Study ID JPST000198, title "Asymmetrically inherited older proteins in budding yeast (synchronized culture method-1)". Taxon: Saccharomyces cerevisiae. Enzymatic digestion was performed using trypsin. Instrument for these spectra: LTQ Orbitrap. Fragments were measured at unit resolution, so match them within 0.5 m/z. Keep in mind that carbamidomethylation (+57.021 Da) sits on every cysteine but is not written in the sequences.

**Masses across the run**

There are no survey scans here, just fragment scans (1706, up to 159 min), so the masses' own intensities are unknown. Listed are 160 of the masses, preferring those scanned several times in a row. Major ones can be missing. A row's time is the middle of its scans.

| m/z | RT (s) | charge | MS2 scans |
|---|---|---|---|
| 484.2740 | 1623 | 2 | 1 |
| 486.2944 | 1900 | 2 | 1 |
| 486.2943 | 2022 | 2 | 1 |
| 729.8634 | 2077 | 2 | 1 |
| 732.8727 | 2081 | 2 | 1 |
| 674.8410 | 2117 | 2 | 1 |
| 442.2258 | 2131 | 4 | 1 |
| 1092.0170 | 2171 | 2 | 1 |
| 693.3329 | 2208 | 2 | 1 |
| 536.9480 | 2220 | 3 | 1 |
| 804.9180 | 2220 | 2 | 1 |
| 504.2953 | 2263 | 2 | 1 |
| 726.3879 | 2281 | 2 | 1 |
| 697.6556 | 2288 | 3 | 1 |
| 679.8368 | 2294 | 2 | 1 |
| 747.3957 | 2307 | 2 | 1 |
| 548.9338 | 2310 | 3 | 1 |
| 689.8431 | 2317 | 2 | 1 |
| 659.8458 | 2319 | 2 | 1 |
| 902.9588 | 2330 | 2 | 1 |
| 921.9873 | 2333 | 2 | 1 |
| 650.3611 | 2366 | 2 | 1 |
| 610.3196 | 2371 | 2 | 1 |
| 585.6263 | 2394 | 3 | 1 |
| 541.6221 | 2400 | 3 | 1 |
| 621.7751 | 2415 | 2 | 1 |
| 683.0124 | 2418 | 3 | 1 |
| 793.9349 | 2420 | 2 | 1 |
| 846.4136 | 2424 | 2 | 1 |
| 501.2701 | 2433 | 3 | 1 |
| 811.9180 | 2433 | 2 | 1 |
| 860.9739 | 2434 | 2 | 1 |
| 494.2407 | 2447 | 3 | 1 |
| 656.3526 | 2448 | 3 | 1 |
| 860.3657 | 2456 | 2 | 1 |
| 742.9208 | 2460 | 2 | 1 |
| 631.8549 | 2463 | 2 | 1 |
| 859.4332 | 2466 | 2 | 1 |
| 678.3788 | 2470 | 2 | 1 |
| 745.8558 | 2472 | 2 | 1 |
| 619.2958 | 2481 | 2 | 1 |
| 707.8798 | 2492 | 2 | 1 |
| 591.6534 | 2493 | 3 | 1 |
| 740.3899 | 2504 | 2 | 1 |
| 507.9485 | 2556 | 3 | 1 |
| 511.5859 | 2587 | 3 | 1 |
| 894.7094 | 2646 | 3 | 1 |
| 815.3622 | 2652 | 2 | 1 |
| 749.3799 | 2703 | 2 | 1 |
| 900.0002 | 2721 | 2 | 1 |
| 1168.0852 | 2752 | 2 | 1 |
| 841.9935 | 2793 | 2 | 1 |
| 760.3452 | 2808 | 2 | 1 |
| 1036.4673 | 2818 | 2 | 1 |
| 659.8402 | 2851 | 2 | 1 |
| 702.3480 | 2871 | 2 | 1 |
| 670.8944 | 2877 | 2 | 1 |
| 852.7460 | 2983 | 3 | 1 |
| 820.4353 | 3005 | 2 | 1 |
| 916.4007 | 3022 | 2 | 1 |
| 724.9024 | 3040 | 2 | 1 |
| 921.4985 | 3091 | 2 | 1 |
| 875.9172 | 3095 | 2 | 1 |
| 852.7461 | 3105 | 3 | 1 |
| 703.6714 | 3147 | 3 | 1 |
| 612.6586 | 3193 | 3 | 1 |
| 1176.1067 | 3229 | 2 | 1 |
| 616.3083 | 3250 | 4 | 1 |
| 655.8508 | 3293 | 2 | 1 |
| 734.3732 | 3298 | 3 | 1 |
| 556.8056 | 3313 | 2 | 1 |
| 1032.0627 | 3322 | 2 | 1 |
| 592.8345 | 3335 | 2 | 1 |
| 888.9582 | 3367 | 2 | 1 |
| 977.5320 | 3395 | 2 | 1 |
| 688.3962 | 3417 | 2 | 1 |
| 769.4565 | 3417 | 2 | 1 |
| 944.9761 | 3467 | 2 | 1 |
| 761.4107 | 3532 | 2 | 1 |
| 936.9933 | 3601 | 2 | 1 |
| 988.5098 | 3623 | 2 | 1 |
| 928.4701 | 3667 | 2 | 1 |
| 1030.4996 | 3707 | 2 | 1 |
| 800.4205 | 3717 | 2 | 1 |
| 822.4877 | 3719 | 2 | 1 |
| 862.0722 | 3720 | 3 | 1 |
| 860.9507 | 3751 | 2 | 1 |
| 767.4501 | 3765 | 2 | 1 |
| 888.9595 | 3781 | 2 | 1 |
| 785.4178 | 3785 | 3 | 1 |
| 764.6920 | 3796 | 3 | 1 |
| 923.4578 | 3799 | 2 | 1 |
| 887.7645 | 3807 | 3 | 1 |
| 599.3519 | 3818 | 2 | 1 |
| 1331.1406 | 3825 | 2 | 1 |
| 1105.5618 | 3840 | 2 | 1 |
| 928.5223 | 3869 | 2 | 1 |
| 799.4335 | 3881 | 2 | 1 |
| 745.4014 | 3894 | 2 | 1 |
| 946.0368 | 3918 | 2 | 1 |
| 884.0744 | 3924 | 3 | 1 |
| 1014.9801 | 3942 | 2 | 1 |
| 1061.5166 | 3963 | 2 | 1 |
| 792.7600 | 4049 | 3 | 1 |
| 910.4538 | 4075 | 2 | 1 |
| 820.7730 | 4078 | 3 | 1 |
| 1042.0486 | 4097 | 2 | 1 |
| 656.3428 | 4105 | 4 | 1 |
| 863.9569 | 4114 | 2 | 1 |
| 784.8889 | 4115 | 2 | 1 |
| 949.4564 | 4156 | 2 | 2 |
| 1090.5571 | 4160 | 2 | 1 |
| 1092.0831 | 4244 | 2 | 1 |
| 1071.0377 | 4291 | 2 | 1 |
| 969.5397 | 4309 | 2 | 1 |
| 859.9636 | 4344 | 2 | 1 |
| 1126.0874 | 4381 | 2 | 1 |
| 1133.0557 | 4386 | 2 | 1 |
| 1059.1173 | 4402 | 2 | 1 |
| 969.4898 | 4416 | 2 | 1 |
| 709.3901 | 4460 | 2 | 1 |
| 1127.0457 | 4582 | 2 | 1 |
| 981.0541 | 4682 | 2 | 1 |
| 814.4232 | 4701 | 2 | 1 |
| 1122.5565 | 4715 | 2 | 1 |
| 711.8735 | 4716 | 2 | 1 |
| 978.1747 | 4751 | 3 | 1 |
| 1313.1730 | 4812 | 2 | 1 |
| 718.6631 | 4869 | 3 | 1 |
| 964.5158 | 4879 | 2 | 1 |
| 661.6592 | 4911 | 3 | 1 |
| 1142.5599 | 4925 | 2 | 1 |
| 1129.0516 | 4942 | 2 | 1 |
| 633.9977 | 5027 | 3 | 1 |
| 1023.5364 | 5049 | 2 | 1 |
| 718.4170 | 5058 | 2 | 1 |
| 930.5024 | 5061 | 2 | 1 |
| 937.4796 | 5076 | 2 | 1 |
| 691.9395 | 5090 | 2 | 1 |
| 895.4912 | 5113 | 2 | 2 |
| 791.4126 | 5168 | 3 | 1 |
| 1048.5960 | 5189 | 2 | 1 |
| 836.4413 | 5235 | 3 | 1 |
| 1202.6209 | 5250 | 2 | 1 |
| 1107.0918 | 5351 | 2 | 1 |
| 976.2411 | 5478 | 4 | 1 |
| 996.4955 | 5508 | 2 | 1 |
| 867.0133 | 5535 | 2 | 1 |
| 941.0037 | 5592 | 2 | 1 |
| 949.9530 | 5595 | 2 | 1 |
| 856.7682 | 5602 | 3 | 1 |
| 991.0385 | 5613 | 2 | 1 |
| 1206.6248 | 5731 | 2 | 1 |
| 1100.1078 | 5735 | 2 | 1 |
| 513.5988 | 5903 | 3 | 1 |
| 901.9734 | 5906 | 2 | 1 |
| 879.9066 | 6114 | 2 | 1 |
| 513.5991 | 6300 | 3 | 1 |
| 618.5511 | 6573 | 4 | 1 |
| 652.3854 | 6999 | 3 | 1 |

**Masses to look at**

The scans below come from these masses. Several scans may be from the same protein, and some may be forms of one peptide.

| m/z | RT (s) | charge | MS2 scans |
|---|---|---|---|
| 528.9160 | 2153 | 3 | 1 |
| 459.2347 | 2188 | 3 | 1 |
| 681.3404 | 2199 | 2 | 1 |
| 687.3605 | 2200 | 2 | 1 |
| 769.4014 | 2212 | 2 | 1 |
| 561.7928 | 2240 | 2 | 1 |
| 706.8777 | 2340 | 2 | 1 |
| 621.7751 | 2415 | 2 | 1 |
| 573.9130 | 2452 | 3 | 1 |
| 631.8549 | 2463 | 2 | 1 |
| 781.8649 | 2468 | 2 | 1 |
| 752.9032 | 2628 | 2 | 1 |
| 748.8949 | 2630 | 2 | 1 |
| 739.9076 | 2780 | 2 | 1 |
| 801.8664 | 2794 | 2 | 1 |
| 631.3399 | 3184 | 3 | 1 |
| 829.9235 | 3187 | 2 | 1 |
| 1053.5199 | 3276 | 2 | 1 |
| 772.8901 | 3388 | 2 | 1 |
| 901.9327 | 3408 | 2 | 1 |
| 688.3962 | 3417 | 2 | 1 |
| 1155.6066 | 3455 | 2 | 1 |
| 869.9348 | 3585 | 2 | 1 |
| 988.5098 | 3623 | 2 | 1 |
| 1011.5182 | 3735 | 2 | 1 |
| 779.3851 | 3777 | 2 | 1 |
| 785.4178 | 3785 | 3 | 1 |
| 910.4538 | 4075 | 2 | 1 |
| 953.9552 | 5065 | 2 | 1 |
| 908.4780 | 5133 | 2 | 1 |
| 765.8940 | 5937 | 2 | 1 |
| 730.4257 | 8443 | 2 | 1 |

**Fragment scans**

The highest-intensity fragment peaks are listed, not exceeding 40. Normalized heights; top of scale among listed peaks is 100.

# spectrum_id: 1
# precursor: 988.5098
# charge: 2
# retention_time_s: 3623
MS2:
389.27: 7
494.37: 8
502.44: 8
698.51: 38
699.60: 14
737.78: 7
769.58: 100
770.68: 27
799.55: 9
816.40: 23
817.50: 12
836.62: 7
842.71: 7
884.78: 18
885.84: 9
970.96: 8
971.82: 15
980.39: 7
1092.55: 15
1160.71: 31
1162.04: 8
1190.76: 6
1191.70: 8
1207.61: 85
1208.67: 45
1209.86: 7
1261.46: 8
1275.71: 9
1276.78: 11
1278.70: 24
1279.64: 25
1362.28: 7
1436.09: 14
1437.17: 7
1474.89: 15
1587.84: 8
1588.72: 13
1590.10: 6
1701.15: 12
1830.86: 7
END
Sequence: KANVQCDYIDAPVLLEK, probability 99%
Protein: Family of serine hydrolases 1 (FSH1, P38777)
Peak annotations: 389.27 y3, 502.44 y4, 698.51 y6, 769.58 y7, 1160.71 y10, 1275.71 y11, 816.40 b7, 1092.55 b9, 1207.61 b10, 1278.70 b11, 1474.89 b13, 1587.84 b14, 1830.86 y16-NH3, 799.55 b7-NH3, 1190.76 b10-NH3, 699.60 y6 M+1, 770.68 y7 M+1, 817.50 b7 M+1, 1208.67 b10 M+1

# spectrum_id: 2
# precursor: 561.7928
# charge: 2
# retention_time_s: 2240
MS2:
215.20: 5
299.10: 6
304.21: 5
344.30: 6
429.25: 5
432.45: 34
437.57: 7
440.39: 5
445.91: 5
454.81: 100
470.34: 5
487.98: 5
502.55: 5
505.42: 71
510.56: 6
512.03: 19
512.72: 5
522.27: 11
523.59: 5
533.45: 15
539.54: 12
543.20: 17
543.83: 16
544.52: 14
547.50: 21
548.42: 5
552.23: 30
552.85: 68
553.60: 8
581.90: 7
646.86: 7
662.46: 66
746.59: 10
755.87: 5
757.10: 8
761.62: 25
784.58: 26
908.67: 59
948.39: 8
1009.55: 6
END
Sequence: ITFVDDKER, probability 99%
Protein: Polyphosphatidylinositol phosphatase INP53 (INP53, Q12271)
Peak annotations: 304.21 y2, 432.45 y3, 547.50 y4, 662.46 y5, 761.62 y6, 908.67 y7, 454.81 y7++, 1009.55 y8, 505.42 y8++, 215.20 b2, 445.91 y7-H2O++, 344.30 b3-H2O, 552.85 parent-H2O++, 548.42 y4 M+1

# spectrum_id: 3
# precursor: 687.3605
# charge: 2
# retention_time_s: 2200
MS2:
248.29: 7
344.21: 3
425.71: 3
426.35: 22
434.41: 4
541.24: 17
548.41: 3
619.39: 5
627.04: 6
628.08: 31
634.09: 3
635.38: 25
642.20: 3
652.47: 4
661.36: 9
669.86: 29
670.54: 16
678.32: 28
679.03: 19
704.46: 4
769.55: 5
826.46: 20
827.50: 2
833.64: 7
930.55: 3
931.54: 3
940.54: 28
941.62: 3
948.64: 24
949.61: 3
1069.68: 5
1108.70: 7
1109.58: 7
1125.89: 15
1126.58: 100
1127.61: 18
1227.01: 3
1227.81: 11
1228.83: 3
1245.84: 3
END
Sequence: LK(+6)GENGVEDCLK(+6), probability 99%
Protein: Isoleucine--tRNA ligase, cytoplasmic (ILS1, P09436)
Peak annotations: 426.35 y3, 541.24 y4, 670.54 y5, 769.55 y6, 826.46 y7, 940.54 y8, 1069.68 y9, 1126.58 y10, 434.41 b4, 548.41 b5, 704.46 b7, 833.64 b8, 948.64 b9, 652.47 y5-H2O, 1109.58 y10-NH3, 930.55 b9-H2O, 931.54 b9-NH3, 678.32 parent-H2O++, 827.50 y7 M+1, 941.62 y8 M+1, 949.61 b9 M+1, 1127.61 y10 M+1

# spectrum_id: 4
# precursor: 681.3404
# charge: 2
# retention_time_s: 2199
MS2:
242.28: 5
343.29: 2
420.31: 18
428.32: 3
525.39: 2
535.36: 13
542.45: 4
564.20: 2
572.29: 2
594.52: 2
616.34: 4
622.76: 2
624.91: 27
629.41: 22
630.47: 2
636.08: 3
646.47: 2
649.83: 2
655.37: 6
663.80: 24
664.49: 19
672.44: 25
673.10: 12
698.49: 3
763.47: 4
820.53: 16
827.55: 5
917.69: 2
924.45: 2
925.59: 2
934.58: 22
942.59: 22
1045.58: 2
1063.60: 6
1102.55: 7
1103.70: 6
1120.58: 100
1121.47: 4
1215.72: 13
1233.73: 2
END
Sequence: LKGENGVEDCLK, probability 99%
Protein: Isoleucine--tRNA ligase, cytoplasmic (ILS1, P09436)
Peak annotations: 420.31 y3, 535.36 y4, 664.49 y5, 763.47 y6, 820.53 y7, 934.58 y8, 1063.60 y9, 1120.58 y10, 624.91 y11++, 428.32 b4, 542.45 b5, 698.49 b7, 827.55 b8, 942.59 b9, 1215.72 b11, 646.47 y5-H2O, 1045.58 y9-H2O, 525.39 b5-NH3, 924.45 b9-H2O, 925.59 b9-NH3, 672.44 parent-H2O++, 1121.47 y10 M+1

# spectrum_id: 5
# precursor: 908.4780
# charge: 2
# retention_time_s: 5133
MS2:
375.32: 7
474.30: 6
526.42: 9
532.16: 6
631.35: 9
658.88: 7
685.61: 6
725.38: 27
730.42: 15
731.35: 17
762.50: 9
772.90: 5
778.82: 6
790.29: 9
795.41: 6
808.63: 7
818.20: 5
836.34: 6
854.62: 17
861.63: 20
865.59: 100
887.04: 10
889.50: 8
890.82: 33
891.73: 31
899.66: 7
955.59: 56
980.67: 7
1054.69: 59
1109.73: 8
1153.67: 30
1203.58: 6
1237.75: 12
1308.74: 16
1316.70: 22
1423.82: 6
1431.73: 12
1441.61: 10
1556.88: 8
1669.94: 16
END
Sequence: LSALDYVVTEAQHELK, probability 99%
Protein: ABC transporter ATP-binding protein ARB1 (ARB1, P40024)
Peak annotations: 526.42 y4, 725.38 y6, 854.62 y7, 955.59 y8, 1054.69 y9, 1153.67 y10, 1316.70 y11, 658.88 y11++, 1431.73 y12, 772.90 y13++, 808.63 y14++, 762.50 b7, 861.63 b8, 1556.88 b14, 1669.94 b15, 899.66 parent-H2O++

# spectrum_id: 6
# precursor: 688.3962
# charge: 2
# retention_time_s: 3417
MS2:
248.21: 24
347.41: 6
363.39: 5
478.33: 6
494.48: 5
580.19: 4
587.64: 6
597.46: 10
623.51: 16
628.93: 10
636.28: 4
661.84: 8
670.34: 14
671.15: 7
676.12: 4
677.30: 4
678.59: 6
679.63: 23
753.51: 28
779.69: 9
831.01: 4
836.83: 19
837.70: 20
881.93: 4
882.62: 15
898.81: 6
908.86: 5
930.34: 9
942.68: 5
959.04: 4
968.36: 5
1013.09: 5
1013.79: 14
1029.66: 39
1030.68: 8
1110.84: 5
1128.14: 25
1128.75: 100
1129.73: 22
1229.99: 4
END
Sequence: no reliable match

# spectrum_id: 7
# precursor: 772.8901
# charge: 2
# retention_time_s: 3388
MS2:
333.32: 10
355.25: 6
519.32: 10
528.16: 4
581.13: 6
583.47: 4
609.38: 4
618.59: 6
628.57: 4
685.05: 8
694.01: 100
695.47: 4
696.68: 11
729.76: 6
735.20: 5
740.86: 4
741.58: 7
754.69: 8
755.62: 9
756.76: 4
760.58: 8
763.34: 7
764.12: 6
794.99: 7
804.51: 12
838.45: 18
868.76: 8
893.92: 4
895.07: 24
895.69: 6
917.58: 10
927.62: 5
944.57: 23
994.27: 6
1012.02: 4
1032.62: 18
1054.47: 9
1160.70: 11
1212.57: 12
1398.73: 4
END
Sequence: SAPEKDIWVGEWK, probability 99%
Protein: DNA-directed RNA polymerase III subunit RPC1 (RPO31, P04051)
Peak annotations: 333.32 y2, 519.32 y4, 618.59 y5, 804.51 y6, 917.58 y7, 1032.62 y8, 1160.70 y9, 581.13 y9++, 694.01 y11++, 729.76 y12++, 628.57 b6, 741.58 b7, 927.62 b8, 1212.57 b11, 1398.73 b12, 685.05 y11-H2O++

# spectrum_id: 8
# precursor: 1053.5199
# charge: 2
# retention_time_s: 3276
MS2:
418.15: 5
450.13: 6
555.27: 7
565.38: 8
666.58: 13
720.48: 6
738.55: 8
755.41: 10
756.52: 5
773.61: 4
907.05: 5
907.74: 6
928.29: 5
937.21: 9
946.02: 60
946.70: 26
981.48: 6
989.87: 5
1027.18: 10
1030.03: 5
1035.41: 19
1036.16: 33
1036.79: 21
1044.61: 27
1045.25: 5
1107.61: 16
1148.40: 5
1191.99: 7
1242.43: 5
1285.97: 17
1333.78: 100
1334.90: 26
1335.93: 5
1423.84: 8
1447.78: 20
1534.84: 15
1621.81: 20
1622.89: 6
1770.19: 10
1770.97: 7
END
Sequence: QSPTASSNPEAEQITFVTAK, probability 99%
Protein: DNA repair and recombination protein RAD52 (RAD52, P06778)
Peak annotations: 565.38 y5, 666.58 y6, 907.74 y8, 1036.79 y9, 1107.61 y10, 1333.78 y12, 1447.78 y13, 1534.84 y14, 1621.81 y15, 946.02 y18++, 937.21 y18-H2O++, 555.27 b6-NH3, 755.41 b8-H2O, 981.48 b10-H2O, 1044.61 parent-H2O++, 756.52 b8-H2O M+1, 1334.90 y12 M+1, 1622.89 y15 M+1

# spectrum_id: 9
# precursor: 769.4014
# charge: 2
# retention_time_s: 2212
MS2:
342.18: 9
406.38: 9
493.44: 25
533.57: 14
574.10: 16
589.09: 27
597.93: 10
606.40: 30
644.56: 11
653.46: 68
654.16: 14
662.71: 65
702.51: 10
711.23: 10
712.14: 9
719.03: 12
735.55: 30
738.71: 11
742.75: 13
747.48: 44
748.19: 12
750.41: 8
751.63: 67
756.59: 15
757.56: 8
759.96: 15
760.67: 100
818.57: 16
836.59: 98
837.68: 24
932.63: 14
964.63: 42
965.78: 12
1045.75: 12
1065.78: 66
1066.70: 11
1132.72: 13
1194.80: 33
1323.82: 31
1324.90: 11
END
Sequence: TLEETKTELSSTAK, probability 99%
Protein: Actin-related protein 4 (ARP4, P80428)
Peak annotations: 406.38 y4, 493.44 y5, 606.40 y6, 735.55 y7, 836.59 y8, 964.63 y9, 1065.78 y10, 533.57 y10++, 1194.80 y11, 597.93 y11++, 1323.82 y12, 662.71 y12++, 719.03 y13++, 702.51 b6, 932.63 b8, 1045.75 b9, 1132.72 b10, 818.57 y8-H2O, 589.09 y11-H2O++, 760.67 parent-H2O++, 837.68 y8 M+1, 965.78 y9 M+1, 1066.70 y10 M+1, 1324.90 y12 M+1

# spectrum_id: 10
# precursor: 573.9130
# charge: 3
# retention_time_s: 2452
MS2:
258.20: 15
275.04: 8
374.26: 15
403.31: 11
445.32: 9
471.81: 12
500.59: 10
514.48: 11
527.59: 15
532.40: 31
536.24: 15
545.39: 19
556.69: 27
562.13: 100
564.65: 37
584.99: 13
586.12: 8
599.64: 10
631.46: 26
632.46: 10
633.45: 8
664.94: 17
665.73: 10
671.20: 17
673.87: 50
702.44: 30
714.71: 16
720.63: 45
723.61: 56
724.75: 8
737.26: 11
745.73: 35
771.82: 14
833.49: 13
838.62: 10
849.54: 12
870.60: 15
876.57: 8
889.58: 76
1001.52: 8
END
Sequence: CNVCDHTMAVEIDR, probability 99%
Protein: DNA replication licensing factor MCM4 (MCM4, P30665)
Peak annotations: 403.31 y3, 532.40 y4, 631.46 y5, 702.44 y6, 833.49 y7, 673.87 y11++, 723.61 y12++, 275.04 b2, 374.26 b3, 545.39 b9++, 584.99 y10-H2O++, 664.94 y11-H2O++, 536.24 b9-H2O++ or y9++, 632.46 y5 M+1

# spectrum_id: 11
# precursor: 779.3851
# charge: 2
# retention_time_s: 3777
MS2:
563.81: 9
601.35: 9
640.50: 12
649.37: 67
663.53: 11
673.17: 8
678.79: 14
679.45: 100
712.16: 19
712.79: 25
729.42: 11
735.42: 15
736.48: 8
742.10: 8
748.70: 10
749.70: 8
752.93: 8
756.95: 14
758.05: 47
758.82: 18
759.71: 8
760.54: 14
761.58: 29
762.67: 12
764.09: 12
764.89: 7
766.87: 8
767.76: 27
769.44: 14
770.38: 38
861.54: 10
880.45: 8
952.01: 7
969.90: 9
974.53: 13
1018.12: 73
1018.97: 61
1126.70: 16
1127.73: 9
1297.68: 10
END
Sequence: MEPLLLEMEHTSK, probability 90%
Protein: Putative 6-phosphofructo-2-kinase/fructose-2,6-bisphosphatase YLR345W (YLR345W, Q06137)
Peak annotations: 601.35 y5, 861.54 y7, 974.53 y8, 1297.68 y11, 649.37 y11++, 679.45 b6-H2O, 770.38 parent-H2O++

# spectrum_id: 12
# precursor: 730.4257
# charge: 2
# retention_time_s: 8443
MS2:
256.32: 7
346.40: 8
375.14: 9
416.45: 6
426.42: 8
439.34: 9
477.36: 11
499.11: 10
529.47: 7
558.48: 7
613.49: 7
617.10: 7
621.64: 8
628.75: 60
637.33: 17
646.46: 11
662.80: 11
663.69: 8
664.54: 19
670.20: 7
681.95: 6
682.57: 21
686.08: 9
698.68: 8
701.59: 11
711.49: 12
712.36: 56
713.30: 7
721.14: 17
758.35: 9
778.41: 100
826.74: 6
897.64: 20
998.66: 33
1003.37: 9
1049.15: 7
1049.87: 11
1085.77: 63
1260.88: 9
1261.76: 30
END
Sequence: none found

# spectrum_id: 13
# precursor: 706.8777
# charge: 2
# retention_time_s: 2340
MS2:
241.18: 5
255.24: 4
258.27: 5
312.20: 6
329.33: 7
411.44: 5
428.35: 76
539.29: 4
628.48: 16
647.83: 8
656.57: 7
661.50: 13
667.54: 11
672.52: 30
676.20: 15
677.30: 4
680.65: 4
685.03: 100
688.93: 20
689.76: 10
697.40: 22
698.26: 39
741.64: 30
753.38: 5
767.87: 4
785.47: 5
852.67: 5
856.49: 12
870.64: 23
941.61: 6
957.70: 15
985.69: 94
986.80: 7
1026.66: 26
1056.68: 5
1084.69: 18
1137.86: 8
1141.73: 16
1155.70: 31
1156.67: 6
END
Sequence: TREGVEIAEVGPR, probability 99%
Protein: U3 small nucleolar ribonucleoprotein protein IMP4 (IMP4, P53941)
Peak annotations: 329.33 y3, 428.35 y4, 628.48 y6, 741.64 y7, 870.64 y8, 1026.66 y10, 1155.70 y11, 656.57 y12++, 258.27 b2, 672.52 b6, 785.47 b7, 856.49 b8, 985.69 b9, 1084.69 b10, 1141.73 b11, 255.24 y2-NH3, 312.20 y3-NH3, 411.44 y4-NH3, 852.67 y8-H2O, 1137.86 y11-H2O, 241.18 b2-NH3, 957.70 a9, 1056.68 a10, 698.26 parent-H2O++, 986.80 b9 M+1, 1156.67 y11 M+1

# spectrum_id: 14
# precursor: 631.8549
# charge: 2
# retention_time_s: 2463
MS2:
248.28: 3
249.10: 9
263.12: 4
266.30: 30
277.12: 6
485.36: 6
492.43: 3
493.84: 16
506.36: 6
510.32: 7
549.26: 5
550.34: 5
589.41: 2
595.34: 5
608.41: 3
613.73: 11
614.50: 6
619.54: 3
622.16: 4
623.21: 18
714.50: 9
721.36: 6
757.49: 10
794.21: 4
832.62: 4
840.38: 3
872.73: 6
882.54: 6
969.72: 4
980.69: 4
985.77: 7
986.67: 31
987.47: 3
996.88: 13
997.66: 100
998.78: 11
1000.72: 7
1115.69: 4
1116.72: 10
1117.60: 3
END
Sequence: YINDLK(+6)EDLK(+6), probability 99%
Protein: Nuclear cap-binding protein complex subunit 1 (STO1, P34160)
Peak annotations: 266.30 y2, 510.32 y4, 757.49 y6, 872.73 y7, 986.67 y8, 493.84 y8++, 277.12 b2, 506.36 b4, 619.54 b5, 882.54 b7, 997.66 b8, 248.28 y2-H2O, 492.43 y4-H2O, 249.10 a2, 623.21 parent-H2O++, 998.78 b8 M+1

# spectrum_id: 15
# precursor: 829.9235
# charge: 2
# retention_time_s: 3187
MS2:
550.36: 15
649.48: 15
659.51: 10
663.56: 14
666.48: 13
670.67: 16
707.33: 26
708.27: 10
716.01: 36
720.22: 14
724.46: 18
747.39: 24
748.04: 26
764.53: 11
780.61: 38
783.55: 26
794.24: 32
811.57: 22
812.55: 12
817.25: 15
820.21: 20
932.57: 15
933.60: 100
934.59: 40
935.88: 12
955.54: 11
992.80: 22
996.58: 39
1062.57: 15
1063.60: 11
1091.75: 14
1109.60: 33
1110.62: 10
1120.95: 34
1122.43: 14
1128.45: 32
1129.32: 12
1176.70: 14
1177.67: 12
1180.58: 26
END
Sequence: FYQEVEVDKQVFK, probability 90%
Protein: DNA topoisomerase 1 (TOP1, P04786)
Peak annotations: 649.48 y5, 764.53 y6, 1091.75 y9, 550.36 b4-H2O, 747.39 y6-NH3 or y12-H2O++

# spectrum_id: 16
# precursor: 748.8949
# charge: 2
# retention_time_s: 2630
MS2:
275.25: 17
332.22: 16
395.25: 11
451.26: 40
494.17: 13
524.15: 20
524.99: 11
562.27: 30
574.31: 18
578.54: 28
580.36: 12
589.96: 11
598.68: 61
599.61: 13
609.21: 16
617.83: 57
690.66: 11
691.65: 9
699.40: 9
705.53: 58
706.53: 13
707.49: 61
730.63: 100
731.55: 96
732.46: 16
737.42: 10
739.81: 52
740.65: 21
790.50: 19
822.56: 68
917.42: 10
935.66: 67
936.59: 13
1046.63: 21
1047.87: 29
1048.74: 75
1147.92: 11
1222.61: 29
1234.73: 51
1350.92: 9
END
Sequence: VYSVLLDETSDKK, probability 99%
Protein: U3 small nucleolar RNA-associated protein 10 (UTP10, P42945)
Peak annotations: 275.25 y2, 578.54 y5, 707.49 y6, 822.56 y7, 935.66 y8, 1048.74 y9, 1147.92 y10, 574.31 y10++, 1234.73 y11, 617.83 y11++, 699.40 y12++, 562.27 b5, 790.50 b7, 1222.61 b11, 1350.92 b12, 332.22 b3-H2O, 739.81 parent-H2O++, 936.59 y8 M+1

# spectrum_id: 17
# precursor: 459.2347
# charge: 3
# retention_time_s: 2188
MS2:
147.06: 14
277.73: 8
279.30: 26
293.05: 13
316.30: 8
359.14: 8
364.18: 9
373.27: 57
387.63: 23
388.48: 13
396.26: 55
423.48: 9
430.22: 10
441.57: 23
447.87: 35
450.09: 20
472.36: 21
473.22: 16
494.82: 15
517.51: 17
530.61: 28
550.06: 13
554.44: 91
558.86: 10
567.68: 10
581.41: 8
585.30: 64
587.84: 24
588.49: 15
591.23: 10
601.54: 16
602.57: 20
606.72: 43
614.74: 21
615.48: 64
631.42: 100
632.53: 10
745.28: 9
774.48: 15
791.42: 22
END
Sequence: KVEDICNEQIK, probability 99%
Protein: Alanine--tRNA ligase, mitochondrial (ALA1, P40825)
Peak annotations: 147.06 y1, 517.51 y4, 631.42 y5, 316.30 y5++, 791.42 y6, 396.26 y6++, 472.36 b4, 585.30 b5, 745.28 b6, 373.27 b6++, 430.22 b7++, 494.82 b8++, 558.86 b9++, 615.48 b10++, 364.18 b6-H2O++, 632.53 y5 M+1

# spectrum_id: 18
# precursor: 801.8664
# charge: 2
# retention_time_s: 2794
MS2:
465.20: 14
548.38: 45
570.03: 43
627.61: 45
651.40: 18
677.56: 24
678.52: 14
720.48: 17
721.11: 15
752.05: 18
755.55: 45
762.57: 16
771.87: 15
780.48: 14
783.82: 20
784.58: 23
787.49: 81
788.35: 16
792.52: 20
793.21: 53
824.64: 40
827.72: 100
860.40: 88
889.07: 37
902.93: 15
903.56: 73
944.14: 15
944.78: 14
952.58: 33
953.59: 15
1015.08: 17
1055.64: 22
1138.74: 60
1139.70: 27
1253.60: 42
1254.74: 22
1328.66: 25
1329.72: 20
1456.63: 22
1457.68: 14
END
Sequence: YWDGEKFECIQK, probability 99%
Protein: U3 small nucleolar RNA-associated protein 12 (DIP2, Q12220)
Peak annotations: 548.38 y4, 677.56 y5, 824.64 y6, 952.58 y7, 1138.74 y9, 570.03 y9++, 1253.60 y10, 627.61 y10++, 720.48 y11++, 465.20 b3, 651.40 b5, 1055.64 b8, 1328.66 b10, 1456.63 b11, 762.57 b6-NH3, 793.21 parent-H2O++, 953.59 y7 M+1, 1139.70 y9 M+1, 1254.74 y10 M+1, 1329.72 b10 M+1, 1457.68 b11 M+1

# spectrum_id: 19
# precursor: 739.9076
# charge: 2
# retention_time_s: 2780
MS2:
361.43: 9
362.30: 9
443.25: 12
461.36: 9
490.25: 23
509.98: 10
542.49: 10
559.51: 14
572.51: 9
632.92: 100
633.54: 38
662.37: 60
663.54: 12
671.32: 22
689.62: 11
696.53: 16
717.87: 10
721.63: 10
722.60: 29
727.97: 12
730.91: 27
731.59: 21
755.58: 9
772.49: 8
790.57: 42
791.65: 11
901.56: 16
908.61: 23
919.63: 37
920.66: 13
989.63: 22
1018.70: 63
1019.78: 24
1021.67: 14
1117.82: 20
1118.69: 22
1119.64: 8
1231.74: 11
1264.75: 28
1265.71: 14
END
Sequence: TIFVVEKGDEITK, probability 99%
Protein: Eukaryotic translation initiation factor 3 subunit C (NIP1, P32497)
Peak annotations: 361.43 y3, 490.25 y4, 662.37 y6, 790.57 y7, 919.63 y8, 1018.70 y9, 509.98 y9++, 1117.82 y10, 559.51 y10++, 1264.75 y11, 632.92 y11++, 362.30 b3, 461.36 b4, 989.63 b9, 1118.69 b10, 1231.74 b11, 772.49 y7-H2O, 901.56 y8-H2O, 542.49 b5-H2O, 689.62 y12++ or b6, 730.91 parent-H2O++, 663.54 y6 M+1, 791.65 y7 M+1, 920.66 y8 M+1, 1019.78 y9 M+1, 1119.64 b10 M+1, 1265.71 y11 M+1

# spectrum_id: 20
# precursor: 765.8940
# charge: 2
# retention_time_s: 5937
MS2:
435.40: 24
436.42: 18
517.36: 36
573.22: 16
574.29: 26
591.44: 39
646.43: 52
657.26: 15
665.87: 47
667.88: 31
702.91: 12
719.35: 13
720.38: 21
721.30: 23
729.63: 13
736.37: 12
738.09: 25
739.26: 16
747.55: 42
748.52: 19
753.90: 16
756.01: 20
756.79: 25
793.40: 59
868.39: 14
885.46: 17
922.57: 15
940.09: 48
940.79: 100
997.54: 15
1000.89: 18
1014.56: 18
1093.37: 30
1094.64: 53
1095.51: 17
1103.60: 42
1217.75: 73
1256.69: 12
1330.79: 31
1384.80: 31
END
Sequence: SIINYFFEELQK, probability 99%
Protein: Nuclear cap-binding protein complex subunit 1 (STO1, P34160)
Peak annotations: 517.36 y4, 646.43 y5, 793.40 y6, 940.79 y7, 1103.60 y8, 1217.75 y9, 1330.79 y10, 665.87 y10++, 591.44 b5, 885.46 b7, 1014.56 b8, 1256.69 b10, 1384.80 b11, 922.57 y7-H2O, 573.22 b5-H2O, 574.29 b5-NH3, 720.38 b6-H2O, 721.30 b6-NH3, 868.39 b7-NH3, 997.54 b8-NH3, 756.79 parent-H2O++

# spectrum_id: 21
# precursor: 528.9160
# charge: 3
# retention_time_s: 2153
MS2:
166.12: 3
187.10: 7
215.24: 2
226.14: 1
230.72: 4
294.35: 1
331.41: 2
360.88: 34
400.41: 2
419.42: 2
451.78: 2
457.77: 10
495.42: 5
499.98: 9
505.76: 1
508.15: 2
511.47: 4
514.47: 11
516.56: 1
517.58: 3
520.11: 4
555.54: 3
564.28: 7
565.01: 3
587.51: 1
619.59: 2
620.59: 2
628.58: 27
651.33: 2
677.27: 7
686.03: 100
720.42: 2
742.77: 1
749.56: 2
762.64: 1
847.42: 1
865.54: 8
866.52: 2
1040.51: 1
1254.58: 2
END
Sequence: TIDKEYDMEERR, probability 99%
Protein: Reduced viability upon starvation protein 161 (RVS161, P25343)
Peak annotations: 331.41 y2, 230.72 y3++, 360.88 y5++, 499.98 y7++, 564.28 y8++, 628.58 y9++, 419.42 y9+++, 686.03 y10++, 457.77 y10+++, 495.42 y11+++, 215.24 b2, 865.54 b7, 1254.58 b10, 555.54 y8-H2O++, 187.10 a2, 866.52 b7 M+1

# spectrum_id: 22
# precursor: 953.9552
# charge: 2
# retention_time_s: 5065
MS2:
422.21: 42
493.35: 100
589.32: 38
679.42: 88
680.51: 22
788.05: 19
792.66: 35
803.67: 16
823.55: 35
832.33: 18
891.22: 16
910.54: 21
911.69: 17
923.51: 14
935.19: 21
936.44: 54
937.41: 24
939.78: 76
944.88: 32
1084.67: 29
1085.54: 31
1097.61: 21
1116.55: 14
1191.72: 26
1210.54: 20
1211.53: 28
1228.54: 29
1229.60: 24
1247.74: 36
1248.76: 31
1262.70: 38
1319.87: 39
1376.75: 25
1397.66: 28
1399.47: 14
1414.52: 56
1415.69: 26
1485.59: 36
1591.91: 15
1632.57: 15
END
Sequence: MIATNEYEYLWAFQK, probability 99%
Protein: DBF2 kinase activator protein MOB1 (MOB1, P40484)
Peak annotations: 422.21 y3, 493.35 y4, 679.42 y5, 792.66 y6, 1084.67 y8, 1247.74 y9, 1376.75 y10, 1591.91 y12, 832.33 y13++, 823.55 b7, 1228.54 b10, 1414.52 b11, 1485.59 b12, 1632.57 b13, 1097.61 b9-H2O, 1210.54 b10-H2O, 1211.53 b10-NH3, 1397.66 b11-NH3, 944.88 parent-H2O++, 680.51 y5 M+1, 1229.60 b10 M+1, 1248.76 y9 M+1, 1415.69 b11 M+1

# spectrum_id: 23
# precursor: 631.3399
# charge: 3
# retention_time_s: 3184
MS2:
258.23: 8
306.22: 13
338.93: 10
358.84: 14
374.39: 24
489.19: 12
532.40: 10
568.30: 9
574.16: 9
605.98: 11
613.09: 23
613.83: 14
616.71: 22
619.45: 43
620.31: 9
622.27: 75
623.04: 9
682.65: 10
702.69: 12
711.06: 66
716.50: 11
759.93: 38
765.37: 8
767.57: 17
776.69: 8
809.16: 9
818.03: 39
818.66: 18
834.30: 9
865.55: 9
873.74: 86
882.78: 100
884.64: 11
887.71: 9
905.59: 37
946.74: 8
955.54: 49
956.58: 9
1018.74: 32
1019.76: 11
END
Sequence: KETLPLTYDDVKDLNK, probability 99%
Protein: rRNA biogenesis protein RRP5 (RRP5, Q05022)
Peak annotations: 374.39 y3, 489.19 y4, 716.50 y6, 358.84 y6++, 605.98 y10++, 711.06 y12++, 767.57 y13++, 818.03 y14++, 882.78 y15++, 258.23 b2, 702.69 b12++, 759.93 b13++, 873.74 b15++, 809.16 y14-H2O++, 765.37 b7-H2O

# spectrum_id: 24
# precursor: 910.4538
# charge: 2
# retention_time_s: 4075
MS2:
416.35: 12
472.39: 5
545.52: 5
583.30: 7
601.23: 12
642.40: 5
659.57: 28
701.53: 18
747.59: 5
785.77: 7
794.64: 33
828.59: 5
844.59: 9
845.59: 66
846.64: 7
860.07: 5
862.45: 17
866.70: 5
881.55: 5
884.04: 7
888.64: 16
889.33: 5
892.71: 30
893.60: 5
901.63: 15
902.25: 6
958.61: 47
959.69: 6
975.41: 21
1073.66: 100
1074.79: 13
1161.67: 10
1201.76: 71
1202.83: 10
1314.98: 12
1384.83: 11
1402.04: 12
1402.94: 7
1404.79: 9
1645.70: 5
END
Sequence: TMGESIKDIWNEQIR, probability 99%
Protein: MICOS complex subunit MIC12 (MIC12, P38341)
Peak annotations: 416.35 y3, 545.52 y4, 659.57 y5, 845.59 y6, 958.61 y7, 1073.66 y8, 1201.76 y9, 1314.98 y10, 1402.04 y11, 701.53 y11++, 794.64 y13++, 860.07 y14++, 747.59 b7, 862.45 b8, 975.41 b9, 1161.67 b10, 1404.79 b12, 642.40 y5-NH3, 828.59 y6-NH3, 1384.83 y11-NH3, 844.59 b8-H2O, 901.63 parent-H2O++, 846.64 y6 M+1, 959.69 y7 M+1, 1074.79 y8 M+1, 1202.83 y9 M+1, 1402.94 y11 M+1

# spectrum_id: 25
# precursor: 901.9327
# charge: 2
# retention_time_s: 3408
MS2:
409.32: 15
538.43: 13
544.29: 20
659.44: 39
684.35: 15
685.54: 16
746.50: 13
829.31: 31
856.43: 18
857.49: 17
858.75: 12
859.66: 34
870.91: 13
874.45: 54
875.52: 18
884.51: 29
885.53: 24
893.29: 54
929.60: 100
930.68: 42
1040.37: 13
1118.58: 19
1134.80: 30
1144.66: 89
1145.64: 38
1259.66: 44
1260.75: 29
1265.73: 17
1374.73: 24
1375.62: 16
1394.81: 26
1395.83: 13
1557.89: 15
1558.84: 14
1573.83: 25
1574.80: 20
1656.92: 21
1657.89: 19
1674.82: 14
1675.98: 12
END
Sequence: KTAQDDSQPFFEYVK, probability 99%
Protein: NADPH-dependent alpha-keto amide reductase (YDL124W, Q07551)
Peak annotations: 409.32 y3, 538.43 y4, 685.54 y5, 929.60 y7, 1144.66 y9, 1259.66 y10, 1374.73 y11, 1573.83 y13, 1674.82 y14, 544.29 b5, 659.44 b6, 746.50 b7, 874.45 b8, 1118.58 b10, 1265.73 b11, 1394.81 b12, 1557.89 b13, 1656.92 b14, 856.43 b8-H2O, 829.31 b14++ or y14-H2O++, 893.29 parent-H2O++, 875.52 b8 M+1, 930.68 y7 M+1, 1145.64 y9 M+1, 1260.75 y10 M+1, 1375.62 y11 M+1, 1395.83 b12 M+1, 1558.84 b13 M+1, 1574.80 y13 M+1, 1675.98 y14 M+1

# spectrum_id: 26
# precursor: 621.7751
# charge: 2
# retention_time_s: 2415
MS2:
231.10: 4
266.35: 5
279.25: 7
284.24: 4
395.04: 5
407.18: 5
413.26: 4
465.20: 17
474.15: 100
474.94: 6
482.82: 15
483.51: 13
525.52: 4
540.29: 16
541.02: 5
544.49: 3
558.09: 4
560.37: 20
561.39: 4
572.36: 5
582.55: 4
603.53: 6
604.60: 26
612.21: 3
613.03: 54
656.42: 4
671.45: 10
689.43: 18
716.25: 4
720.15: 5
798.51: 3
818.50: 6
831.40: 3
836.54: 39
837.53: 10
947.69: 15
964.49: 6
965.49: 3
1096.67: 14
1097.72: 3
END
Sequence: YDQFEFEHK, probability 99%
Protein: Alpha-1,3-mannosyltransferase MNN1 (MNN1, P39106)
Peak annotations: 284.24 y2, 413.26 y3, 560.37 y4, 689.43 y5, 836.54 y6, 964.49 y7, 482.82 y7++, 540.29 y8++, 279.25 b2, 407.18 b3, 1096.67 b8, 266.35 y2-H2O, 671.45 y5-H2O, 818.50 y6-H2O, 474.15 y7-H2O++, 613.03 parent-H2O++, 561.39 y4 M+1, 837.53 y6 M+1, 965.49 y7 M+1, 1097.72 b8 M+1

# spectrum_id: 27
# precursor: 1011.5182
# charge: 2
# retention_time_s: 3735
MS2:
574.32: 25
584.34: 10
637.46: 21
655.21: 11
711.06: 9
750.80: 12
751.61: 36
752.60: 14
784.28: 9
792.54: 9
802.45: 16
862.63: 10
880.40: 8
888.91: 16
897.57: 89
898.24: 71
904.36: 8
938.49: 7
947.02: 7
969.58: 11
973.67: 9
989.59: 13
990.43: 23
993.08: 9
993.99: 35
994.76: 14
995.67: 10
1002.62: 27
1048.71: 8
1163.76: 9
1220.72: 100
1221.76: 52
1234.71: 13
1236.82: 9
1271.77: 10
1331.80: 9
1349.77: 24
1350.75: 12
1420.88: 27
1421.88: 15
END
Sequence: EVPLYAEPIMQPEHLQK, probability 99%
Protein: A-factor-processing enzyme (STE23, Q06010)
Peak annotations: 751.61 y6, 1220.72 y10, 1349.77 y11, 1420.88 y12, 711.06 y12++, 792.54 y13++, 897.57 y15++, 947.02 y16++, 802.45 b7, 1271.77 b11, 637.46 y5-NH3, 862.63 y7-NH3, 1331.80 y11-H2O, 584.34 b5-H2O, 574.32 a5, 1002.62 parent-H2O++, 752.60 y6 M+1, 1221.76 y10 M+1, 1421.88 y12 M+1

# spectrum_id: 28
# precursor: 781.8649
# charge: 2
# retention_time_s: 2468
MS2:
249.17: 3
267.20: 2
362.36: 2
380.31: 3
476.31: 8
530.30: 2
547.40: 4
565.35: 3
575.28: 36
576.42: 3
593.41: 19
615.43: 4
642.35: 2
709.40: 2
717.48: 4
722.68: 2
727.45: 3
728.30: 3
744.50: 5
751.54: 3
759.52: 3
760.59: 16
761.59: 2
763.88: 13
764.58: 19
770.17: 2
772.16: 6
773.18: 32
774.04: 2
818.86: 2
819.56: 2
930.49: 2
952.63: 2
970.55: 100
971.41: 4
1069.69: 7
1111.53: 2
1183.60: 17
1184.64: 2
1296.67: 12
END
Sequence: EHINVPEEYYNR, probability 99%
Protein: Protein ECM25 (ECM25, P32525)
Peak annotations: 615.43 y4, 744.50 y5, 970.55 y7, 1069.69 y8, 1183.60 y9, 1296.67 y10, 717.48 y11++, 267.20 b2, 380.31 b3, 593.41 b5, 819.56 b7, 1111.53 b9, 727.45 y5-NH3, 952.63 y7-H2O, 249.17 b2-H2O, 362.36 b3-H2O, 476.31 b4-H2O, 575.28 b5-H2O, 930.49 b8-H2O, 565.35 a5, 773.18 parent-H2O++, 971.41 y7 M+1, 1184.64 y9 M+1

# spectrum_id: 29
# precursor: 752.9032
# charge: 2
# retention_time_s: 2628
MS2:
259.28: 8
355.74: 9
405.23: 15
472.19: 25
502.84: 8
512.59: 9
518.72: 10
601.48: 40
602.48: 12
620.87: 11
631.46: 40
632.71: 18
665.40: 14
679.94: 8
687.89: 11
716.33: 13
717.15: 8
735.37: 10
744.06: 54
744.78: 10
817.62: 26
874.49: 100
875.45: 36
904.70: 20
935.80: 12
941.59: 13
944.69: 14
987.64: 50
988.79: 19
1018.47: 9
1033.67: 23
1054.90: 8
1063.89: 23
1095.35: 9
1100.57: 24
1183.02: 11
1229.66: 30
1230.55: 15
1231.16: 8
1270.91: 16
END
Sequence: FKEILGTDEPTVR, probability 99%
Protein: Phosphoglucomutase 1 (PGM1, P33401)
Peak annotations: 472.19 y4, 601.48 y5, 716.33 y6, 817.62 y7, 874.49 y8, 987.64 y9, 1100.57 y10, 1229.66 y11, 405.23 b3, 631.46 b5, 904.70 b8, 1033.67 b9, 259.28 b2-NH3, 744.06 parent-H2O++, 744.78 parent-NH3++, 602.48 y5 M+1, 875.45 y8 M+1, 988.79 y9 M+1, 1230.55 y11 M+1

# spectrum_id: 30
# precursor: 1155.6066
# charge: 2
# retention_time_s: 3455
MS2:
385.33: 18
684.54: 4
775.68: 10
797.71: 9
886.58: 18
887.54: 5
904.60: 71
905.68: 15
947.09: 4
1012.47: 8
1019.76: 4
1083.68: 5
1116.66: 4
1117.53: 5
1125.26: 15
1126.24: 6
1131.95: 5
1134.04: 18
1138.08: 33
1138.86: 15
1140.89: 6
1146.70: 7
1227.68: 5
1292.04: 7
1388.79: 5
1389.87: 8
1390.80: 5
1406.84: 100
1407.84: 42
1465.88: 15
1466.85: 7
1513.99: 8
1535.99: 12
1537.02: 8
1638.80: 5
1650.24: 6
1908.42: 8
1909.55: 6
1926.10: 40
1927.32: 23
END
Sequence: RIDTVVISAQHADEISTADLR, probability 90%
Protein: S-adenosylmethionine synthase 2 (SAM2, P19358)
Peak annotations: 775.68 y7, 904.60 y8, 1019.76 y9, 1227.68 y11, 1513.99 y14, 1926.10 y18, 385.33 b3, 684.54 b6, 797.71 b7, 1083.68 b10, 1292.04 b12, 1406.84 b13, 1535.99 b14, 1908.42 b18, 886.58 y8-H2O, 1388.79 b13-H2O, 1389.87 b13-NH3, 1146.70 parent-H2O++, 905.68 y8 M+1, 1390.80 b13-NH3 M+1, 1407.84 b13 M+1, 1537.02 b14 M+1, 1909.55 b18 M+1

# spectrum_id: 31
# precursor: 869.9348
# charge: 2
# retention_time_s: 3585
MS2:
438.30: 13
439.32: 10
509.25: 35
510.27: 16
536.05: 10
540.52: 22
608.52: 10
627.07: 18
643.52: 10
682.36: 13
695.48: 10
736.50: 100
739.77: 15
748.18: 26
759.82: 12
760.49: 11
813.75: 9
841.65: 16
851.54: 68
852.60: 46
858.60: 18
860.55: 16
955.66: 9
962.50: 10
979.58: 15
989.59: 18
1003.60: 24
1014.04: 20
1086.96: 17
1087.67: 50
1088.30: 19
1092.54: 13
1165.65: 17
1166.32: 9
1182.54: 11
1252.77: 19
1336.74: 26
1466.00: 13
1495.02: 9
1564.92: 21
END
Sequence: IMLECLQDPVHEVR, probability 99%
Protein: Importin subunit beta-2 (KAP104, P38217)
Peak annotations: 540.52 y4, 736.50 y6, 851.54 y7, 979.58 y8, 1092.54 y9, 1252.77 y10, 627.07 y10++, 748.18 y12++, 813.75 y13++, 760.49 b6, 1003.60 b8, 1336.74 b11, 1564.92 b13, 962.50 y8-NH3, 852.60 y7 M+1

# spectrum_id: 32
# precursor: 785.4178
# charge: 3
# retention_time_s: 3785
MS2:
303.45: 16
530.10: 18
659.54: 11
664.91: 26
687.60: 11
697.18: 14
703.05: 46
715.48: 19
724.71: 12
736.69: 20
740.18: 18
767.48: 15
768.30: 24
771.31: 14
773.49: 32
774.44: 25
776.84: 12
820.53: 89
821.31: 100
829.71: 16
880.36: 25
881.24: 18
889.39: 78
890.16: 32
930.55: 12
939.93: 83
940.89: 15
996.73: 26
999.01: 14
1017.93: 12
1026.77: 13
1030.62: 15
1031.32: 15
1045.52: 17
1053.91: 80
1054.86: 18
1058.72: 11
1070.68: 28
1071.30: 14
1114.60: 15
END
Sequence: FTDLTHPELIETQGLQIDRK, probability 90%
Protein: Ribosome biogenesis protein BMS1 (BMS1, Q08965)
Peak annotations: 303.45 y2, 659.54 y5, 829.71 y7, 1058.72 y9, 530.10 y9++, 820.53 y14++, 889.39 y15++, 939.93 y16++, 1053.91 y18++, 703.05 y18+++, 736.69 y19+++, 715.48 b6, 880.36 y15-H2O++, 1017.93 b18-H2O++, 1026.77 b18++ or a9

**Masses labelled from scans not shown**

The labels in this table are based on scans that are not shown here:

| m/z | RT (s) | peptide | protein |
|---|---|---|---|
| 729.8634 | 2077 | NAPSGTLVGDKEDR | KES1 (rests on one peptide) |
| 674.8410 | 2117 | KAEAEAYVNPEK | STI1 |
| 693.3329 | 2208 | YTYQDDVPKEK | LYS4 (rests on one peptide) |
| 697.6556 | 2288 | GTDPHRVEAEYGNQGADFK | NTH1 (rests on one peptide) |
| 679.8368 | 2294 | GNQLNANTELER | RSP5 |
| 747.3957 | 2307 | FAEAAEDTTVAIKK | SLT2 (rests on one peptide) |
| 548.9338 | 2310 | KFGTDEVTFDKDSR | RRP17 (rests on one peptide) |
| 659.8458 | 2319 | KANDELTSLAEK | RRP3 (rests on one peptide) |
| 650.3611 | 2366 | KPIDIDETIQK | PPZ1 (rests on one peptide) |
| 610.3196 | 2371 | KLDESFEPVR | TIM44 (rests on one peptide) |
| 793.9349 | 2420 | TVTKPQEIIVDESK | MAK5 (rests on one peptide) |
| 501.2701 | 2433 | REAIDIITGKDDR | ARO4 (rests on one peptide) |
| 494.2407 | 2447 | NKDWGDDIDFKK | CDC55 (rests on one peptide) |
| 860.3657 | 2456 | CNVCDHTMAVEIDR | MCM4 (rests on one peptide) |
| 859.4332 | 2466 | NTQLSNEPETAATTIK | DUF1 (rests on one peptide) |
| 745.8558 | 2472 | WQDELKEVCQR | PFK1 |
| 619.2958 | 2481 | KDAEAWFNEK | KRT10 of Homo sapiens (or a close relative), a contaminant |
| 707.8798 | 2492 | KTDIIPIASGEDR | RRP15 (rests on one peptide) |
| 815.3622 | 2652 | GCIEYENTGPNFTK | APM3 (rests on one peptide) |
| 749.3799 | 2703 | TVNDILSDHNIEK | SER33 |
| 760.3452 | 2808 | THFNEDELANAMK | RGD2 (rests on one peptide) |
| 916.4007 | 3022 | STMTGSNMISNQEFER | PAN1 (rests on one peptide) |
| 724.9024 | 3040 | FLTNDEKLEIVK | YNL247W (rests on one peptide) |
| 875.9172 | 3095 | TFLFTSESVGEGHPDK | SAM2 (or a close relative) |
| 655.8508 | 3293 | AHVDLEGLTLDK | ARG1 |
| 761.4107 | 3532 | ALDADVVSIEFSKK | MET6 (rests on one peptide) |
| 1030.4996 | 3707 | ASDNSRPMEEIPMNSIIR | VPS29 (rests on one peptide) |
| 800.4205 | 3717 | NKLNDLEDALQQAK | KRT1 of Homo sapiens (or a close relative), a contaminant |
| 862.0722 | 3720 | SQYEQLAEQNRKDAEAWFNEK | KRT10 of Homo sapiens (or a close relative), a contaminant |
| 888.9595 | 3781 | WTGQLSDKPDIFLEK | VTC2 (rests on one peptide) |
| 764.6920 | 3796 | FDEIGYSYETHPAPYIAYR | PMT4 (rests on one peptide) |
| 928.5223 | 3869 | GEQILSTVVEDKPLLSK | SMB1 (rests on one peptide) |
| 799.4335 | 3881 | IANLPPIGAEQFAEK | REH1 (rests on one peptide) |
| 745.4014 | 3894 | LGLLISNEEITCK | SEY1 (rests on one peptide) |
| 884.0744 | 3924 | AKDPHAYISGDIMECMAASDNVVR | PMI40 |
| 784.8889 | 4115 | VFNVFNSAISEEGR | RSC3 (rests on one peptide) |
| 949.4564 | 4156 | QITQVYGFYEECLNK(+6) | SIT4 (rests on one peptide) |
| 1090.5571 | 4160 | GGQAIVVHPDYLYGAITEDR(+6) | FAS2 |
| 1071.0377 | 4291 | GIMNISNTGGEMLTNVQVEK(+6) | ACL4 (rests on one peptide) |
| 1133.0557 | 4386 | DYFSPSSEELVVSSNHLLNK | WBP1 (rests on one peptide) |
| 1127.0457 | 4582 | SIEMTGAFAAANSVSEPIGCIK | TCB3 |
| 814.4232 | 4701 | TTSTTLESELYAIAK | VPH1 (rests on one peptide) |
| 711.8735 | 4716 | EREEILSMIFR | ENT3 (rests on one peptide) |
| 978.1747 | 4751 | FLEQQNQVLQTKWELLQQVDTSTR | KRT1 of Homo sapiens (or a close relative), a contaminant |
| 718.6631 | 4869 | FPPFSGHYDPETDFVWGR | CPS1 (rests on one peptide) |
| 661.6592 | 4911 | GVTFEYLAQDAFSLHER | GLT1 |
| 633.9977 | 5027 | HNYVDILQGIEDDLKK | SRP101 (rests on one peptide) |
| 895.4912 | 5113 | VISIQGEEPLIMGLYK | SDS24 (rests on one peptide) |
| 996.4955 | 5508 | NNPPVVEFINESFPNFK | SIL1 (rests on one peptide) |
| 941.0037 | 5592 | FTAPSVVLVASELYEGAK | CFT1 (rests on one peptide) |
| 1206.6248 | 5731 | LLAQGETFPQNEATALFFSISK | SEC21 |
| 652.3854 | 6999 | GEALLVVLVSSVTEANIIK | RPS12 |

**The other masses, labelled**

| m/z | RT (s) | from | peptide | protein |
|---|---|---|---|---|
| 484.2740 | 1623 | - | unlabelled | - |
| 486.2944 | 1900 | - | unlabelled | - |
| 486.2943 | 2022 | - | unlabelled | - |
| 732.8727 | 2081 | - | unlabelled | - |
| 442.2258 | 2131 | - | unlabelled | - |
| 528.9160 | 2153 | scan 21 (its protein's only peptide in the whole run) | TIDKEYDMEERR | RVS161 (rests on one peptide) |
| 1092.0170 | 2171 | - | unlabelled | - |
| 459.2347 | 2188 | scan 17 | KVEDICNEQIK | ALA1 |
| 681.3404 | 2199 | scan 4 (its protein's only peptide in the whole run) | LKGENGVEDCLK | ILS1 (rests on one peptide) |
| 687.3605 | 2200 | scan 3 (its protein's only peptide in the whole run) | LK(+6)GENGVEDCLK(+6) | ILS1 (rests on one peptide) |
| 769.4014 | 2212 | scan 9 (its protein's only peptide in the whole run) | TLEETKTELSSTAK | ARP4 (rests on one peptide) |
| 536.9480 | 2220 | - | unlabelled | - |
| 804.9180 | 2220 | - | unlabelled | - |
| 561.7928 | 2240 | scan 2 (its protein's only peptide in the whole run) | ITFVDDKER | INP53 (rests on one peptide) |
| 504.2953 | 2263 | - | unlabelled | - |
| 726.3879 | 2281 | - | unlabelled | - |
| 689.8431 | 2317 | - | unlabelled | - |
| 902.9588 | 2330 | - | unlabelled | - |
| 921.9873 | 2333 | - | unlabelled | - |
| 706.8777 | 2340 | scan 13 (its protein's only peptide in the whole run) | TREGVEIAEVGPR | IMP4 (rests on one peptide) |
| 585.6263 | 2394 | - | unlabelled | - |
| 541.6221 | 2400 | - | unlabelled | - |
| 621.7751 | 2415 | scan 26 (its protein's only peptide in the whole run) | YDQFEFEHK | MNN1 (rests on one peptide) |
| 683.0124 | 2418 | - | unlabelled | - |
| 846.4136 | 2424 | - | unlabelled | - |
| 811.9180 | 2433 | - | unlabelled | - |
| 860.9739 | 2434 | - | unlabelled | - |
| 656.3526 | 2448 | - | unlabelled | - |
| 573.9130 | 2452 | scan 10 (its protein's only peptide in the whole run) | CNVCDHTMAVEIDR | MCM4 (rests on one peptide) |
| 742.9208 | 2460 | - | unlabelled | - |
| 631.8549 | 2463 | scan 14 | YINDLK(+6)EDLK(+6) | STO1 |
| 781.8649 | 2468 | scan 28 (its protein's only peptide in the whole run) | EHINVPEEYYNR | ECM25 (rests on one peptide) |
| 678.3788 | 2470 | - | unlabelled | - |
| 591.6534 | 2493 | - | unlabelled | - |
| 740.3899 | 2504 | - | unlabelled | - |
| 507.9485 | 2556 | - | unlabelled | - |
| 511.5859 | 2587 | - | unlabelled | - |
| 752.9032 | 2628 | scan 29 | FKEILGTDEPTVR | PGM1 |
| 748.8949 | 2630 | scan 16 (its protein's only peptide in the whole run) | VYSVLLDETSDKK | UTP10 (rests on one peptide) |
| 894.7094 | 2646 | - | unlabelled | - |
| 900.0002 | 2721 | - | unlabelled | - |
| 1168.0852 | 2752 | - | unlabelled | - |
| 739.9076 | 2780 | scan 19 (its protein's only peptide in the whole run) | TIFVVEKGDEITK | NIP1 (rests on one peptide) |
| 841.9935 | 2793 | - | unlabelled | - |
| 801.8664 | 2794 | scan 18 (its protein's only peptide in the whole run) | YWDGEKFECIQK | DIP2 (rests on one peptide) |
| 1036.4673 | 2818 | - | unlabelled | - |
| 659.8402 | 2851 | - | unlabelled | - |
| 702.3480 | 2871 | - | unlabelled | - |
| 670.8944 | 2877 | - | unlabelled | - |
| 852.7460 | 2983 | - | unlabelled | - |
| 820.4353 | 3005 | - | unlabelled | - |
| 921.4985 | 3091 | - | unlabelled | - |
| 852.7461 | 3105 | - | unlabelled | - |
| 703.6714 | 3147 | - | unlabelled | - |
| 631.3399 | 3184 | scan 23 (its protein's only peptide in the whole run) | KETLPLTYDDVKDLNK | RRP5 (rests on one peptide) |
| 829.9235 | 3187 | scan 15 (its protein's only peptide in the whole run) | FYQEVEVDKQVFK | TOP1 (rests on one peptide) |
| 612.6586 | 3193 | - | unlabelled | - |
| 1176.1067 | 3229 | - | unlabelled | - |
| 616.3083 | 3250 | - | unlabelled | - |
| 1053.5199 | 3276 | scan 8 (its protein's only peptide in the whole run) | QSPTASSNPEAEQITFVTAK | RAD52 (rests on one peptide) |
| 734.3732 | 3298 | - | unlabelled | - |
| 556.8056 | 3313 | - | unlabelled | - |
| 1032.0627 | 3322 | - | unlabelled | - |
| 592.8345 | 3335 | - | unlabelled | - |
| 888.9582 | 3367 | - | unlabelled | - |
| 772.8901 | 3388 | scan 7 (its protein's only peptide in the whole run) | SAPEKDIWVGEWK | RPO31 (rests on one peptide) |
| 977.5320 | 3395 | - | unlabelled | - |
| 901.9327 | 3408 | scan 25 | KTAQDDSQPFFEYVK | YDL124W |
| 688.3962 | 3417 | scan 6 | unlabelled | - |
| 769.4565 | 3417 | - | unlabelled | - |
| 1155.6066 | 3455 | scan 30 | RIDTVVISAQHADEISTADLR | SAM2 |
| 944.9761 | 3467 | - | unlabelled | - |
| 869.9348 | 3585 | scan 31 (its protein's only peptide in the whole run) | IMLECLQDPVHEVR | KAP104 (rests on one peptide) |
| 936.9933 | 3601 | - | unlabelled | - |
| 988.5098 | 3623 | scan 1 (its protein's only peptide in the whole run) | KANVQCDYIDAPVLLEK | FSH1 (rests on one peptide) |
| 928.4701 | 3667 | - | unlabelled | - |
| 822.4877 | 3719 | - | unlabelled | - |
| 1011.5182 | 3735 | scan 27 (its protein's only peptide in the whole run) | EVPLYAEPIMQPEHLQK | STE23 (rests on one peptide) |
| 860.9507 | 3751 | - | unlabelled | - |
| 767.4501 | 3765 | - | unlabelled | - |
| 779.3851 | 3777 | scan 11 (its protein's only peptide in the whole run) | MEPLLLEMEHTSK | YLR345W (rests on one peptide) |
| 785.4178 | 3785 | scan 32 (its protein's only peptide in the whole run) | FTDLTHPELIETQGLQIDRK | BMS1 (rests on one peptide) |
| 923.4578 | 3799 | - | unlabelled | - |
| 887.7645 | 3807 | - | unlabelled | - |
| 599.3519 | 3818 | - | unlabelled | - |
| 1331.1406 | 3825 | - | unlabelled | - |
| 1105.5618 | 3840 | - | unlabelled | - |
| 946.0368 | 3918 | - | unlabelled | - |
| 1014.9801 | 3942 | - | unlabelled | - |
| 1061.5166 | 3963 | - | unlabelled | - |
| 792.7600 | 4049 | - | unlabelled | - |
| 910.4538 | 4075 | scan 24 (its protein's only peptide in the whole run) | TMGESIKDIWNEQIR | MIC12 (rests on one peptide) |
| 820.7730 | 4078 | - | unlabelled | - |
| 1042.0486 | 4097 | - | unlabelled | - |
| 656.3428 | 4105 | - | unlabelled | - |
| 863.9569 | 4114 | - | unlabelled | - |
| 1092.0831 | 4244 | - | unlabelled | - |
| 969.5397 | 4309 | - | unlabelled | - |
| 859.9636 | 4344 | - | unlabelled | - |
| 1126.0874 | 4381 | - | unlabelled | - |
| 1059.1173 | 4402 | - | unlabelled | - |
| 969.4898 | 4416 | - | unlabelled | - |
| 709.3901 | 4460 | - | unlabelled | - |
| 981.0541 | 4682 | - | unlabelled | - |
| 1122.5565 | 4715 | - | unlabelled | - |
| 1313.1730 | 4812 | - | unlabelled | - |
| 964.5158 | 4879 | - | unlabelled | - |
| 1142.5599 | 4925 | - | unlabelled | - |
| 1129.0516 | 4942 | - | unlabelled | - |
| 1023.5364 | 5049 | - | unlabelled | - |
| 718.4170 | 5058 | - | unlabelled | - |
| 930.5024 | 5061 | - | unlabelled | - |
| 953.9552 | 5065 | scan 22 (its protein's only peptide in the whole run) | MIATNEYEYLWAFQK | MOB1 (rests on one peptide) |
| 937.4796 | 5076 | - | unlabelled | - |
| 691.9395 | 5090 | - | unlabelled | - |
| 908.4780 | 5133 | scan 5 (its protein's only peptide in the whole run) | LSALDYVVTEAQHELK | ARB1 (rests on one peptide) |
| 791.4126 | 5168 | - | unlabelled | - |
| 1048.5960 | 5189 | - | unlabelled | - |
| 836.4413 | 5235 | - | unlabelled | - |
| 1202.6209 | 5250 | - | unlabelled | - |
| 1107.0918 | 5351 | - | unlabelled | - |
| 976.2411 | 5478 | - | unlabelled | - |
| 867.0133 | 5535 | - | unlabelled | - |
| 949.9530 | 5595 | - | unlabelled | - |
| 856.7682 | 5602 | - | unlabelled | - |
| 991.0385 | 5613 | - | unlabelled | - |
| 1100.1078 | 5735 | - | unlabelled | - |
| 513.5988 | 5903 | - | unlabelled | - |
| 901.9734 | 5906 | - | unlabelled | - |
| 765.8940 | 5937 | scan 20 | SIINYFFEELQK | STO1 |
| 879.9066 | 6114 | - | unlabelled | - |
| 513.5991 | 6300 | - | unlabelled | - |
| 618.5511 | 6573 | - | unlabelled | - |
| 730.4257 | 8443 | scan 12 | unlabelled | - |

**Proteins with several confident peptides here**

- Scans 14 and 20: 2 peptides of Nuclear cap-binding protein complex subunit 1 (STO1, P34160). These scans cover residues 113-124 and 657-666 of its 861 residues.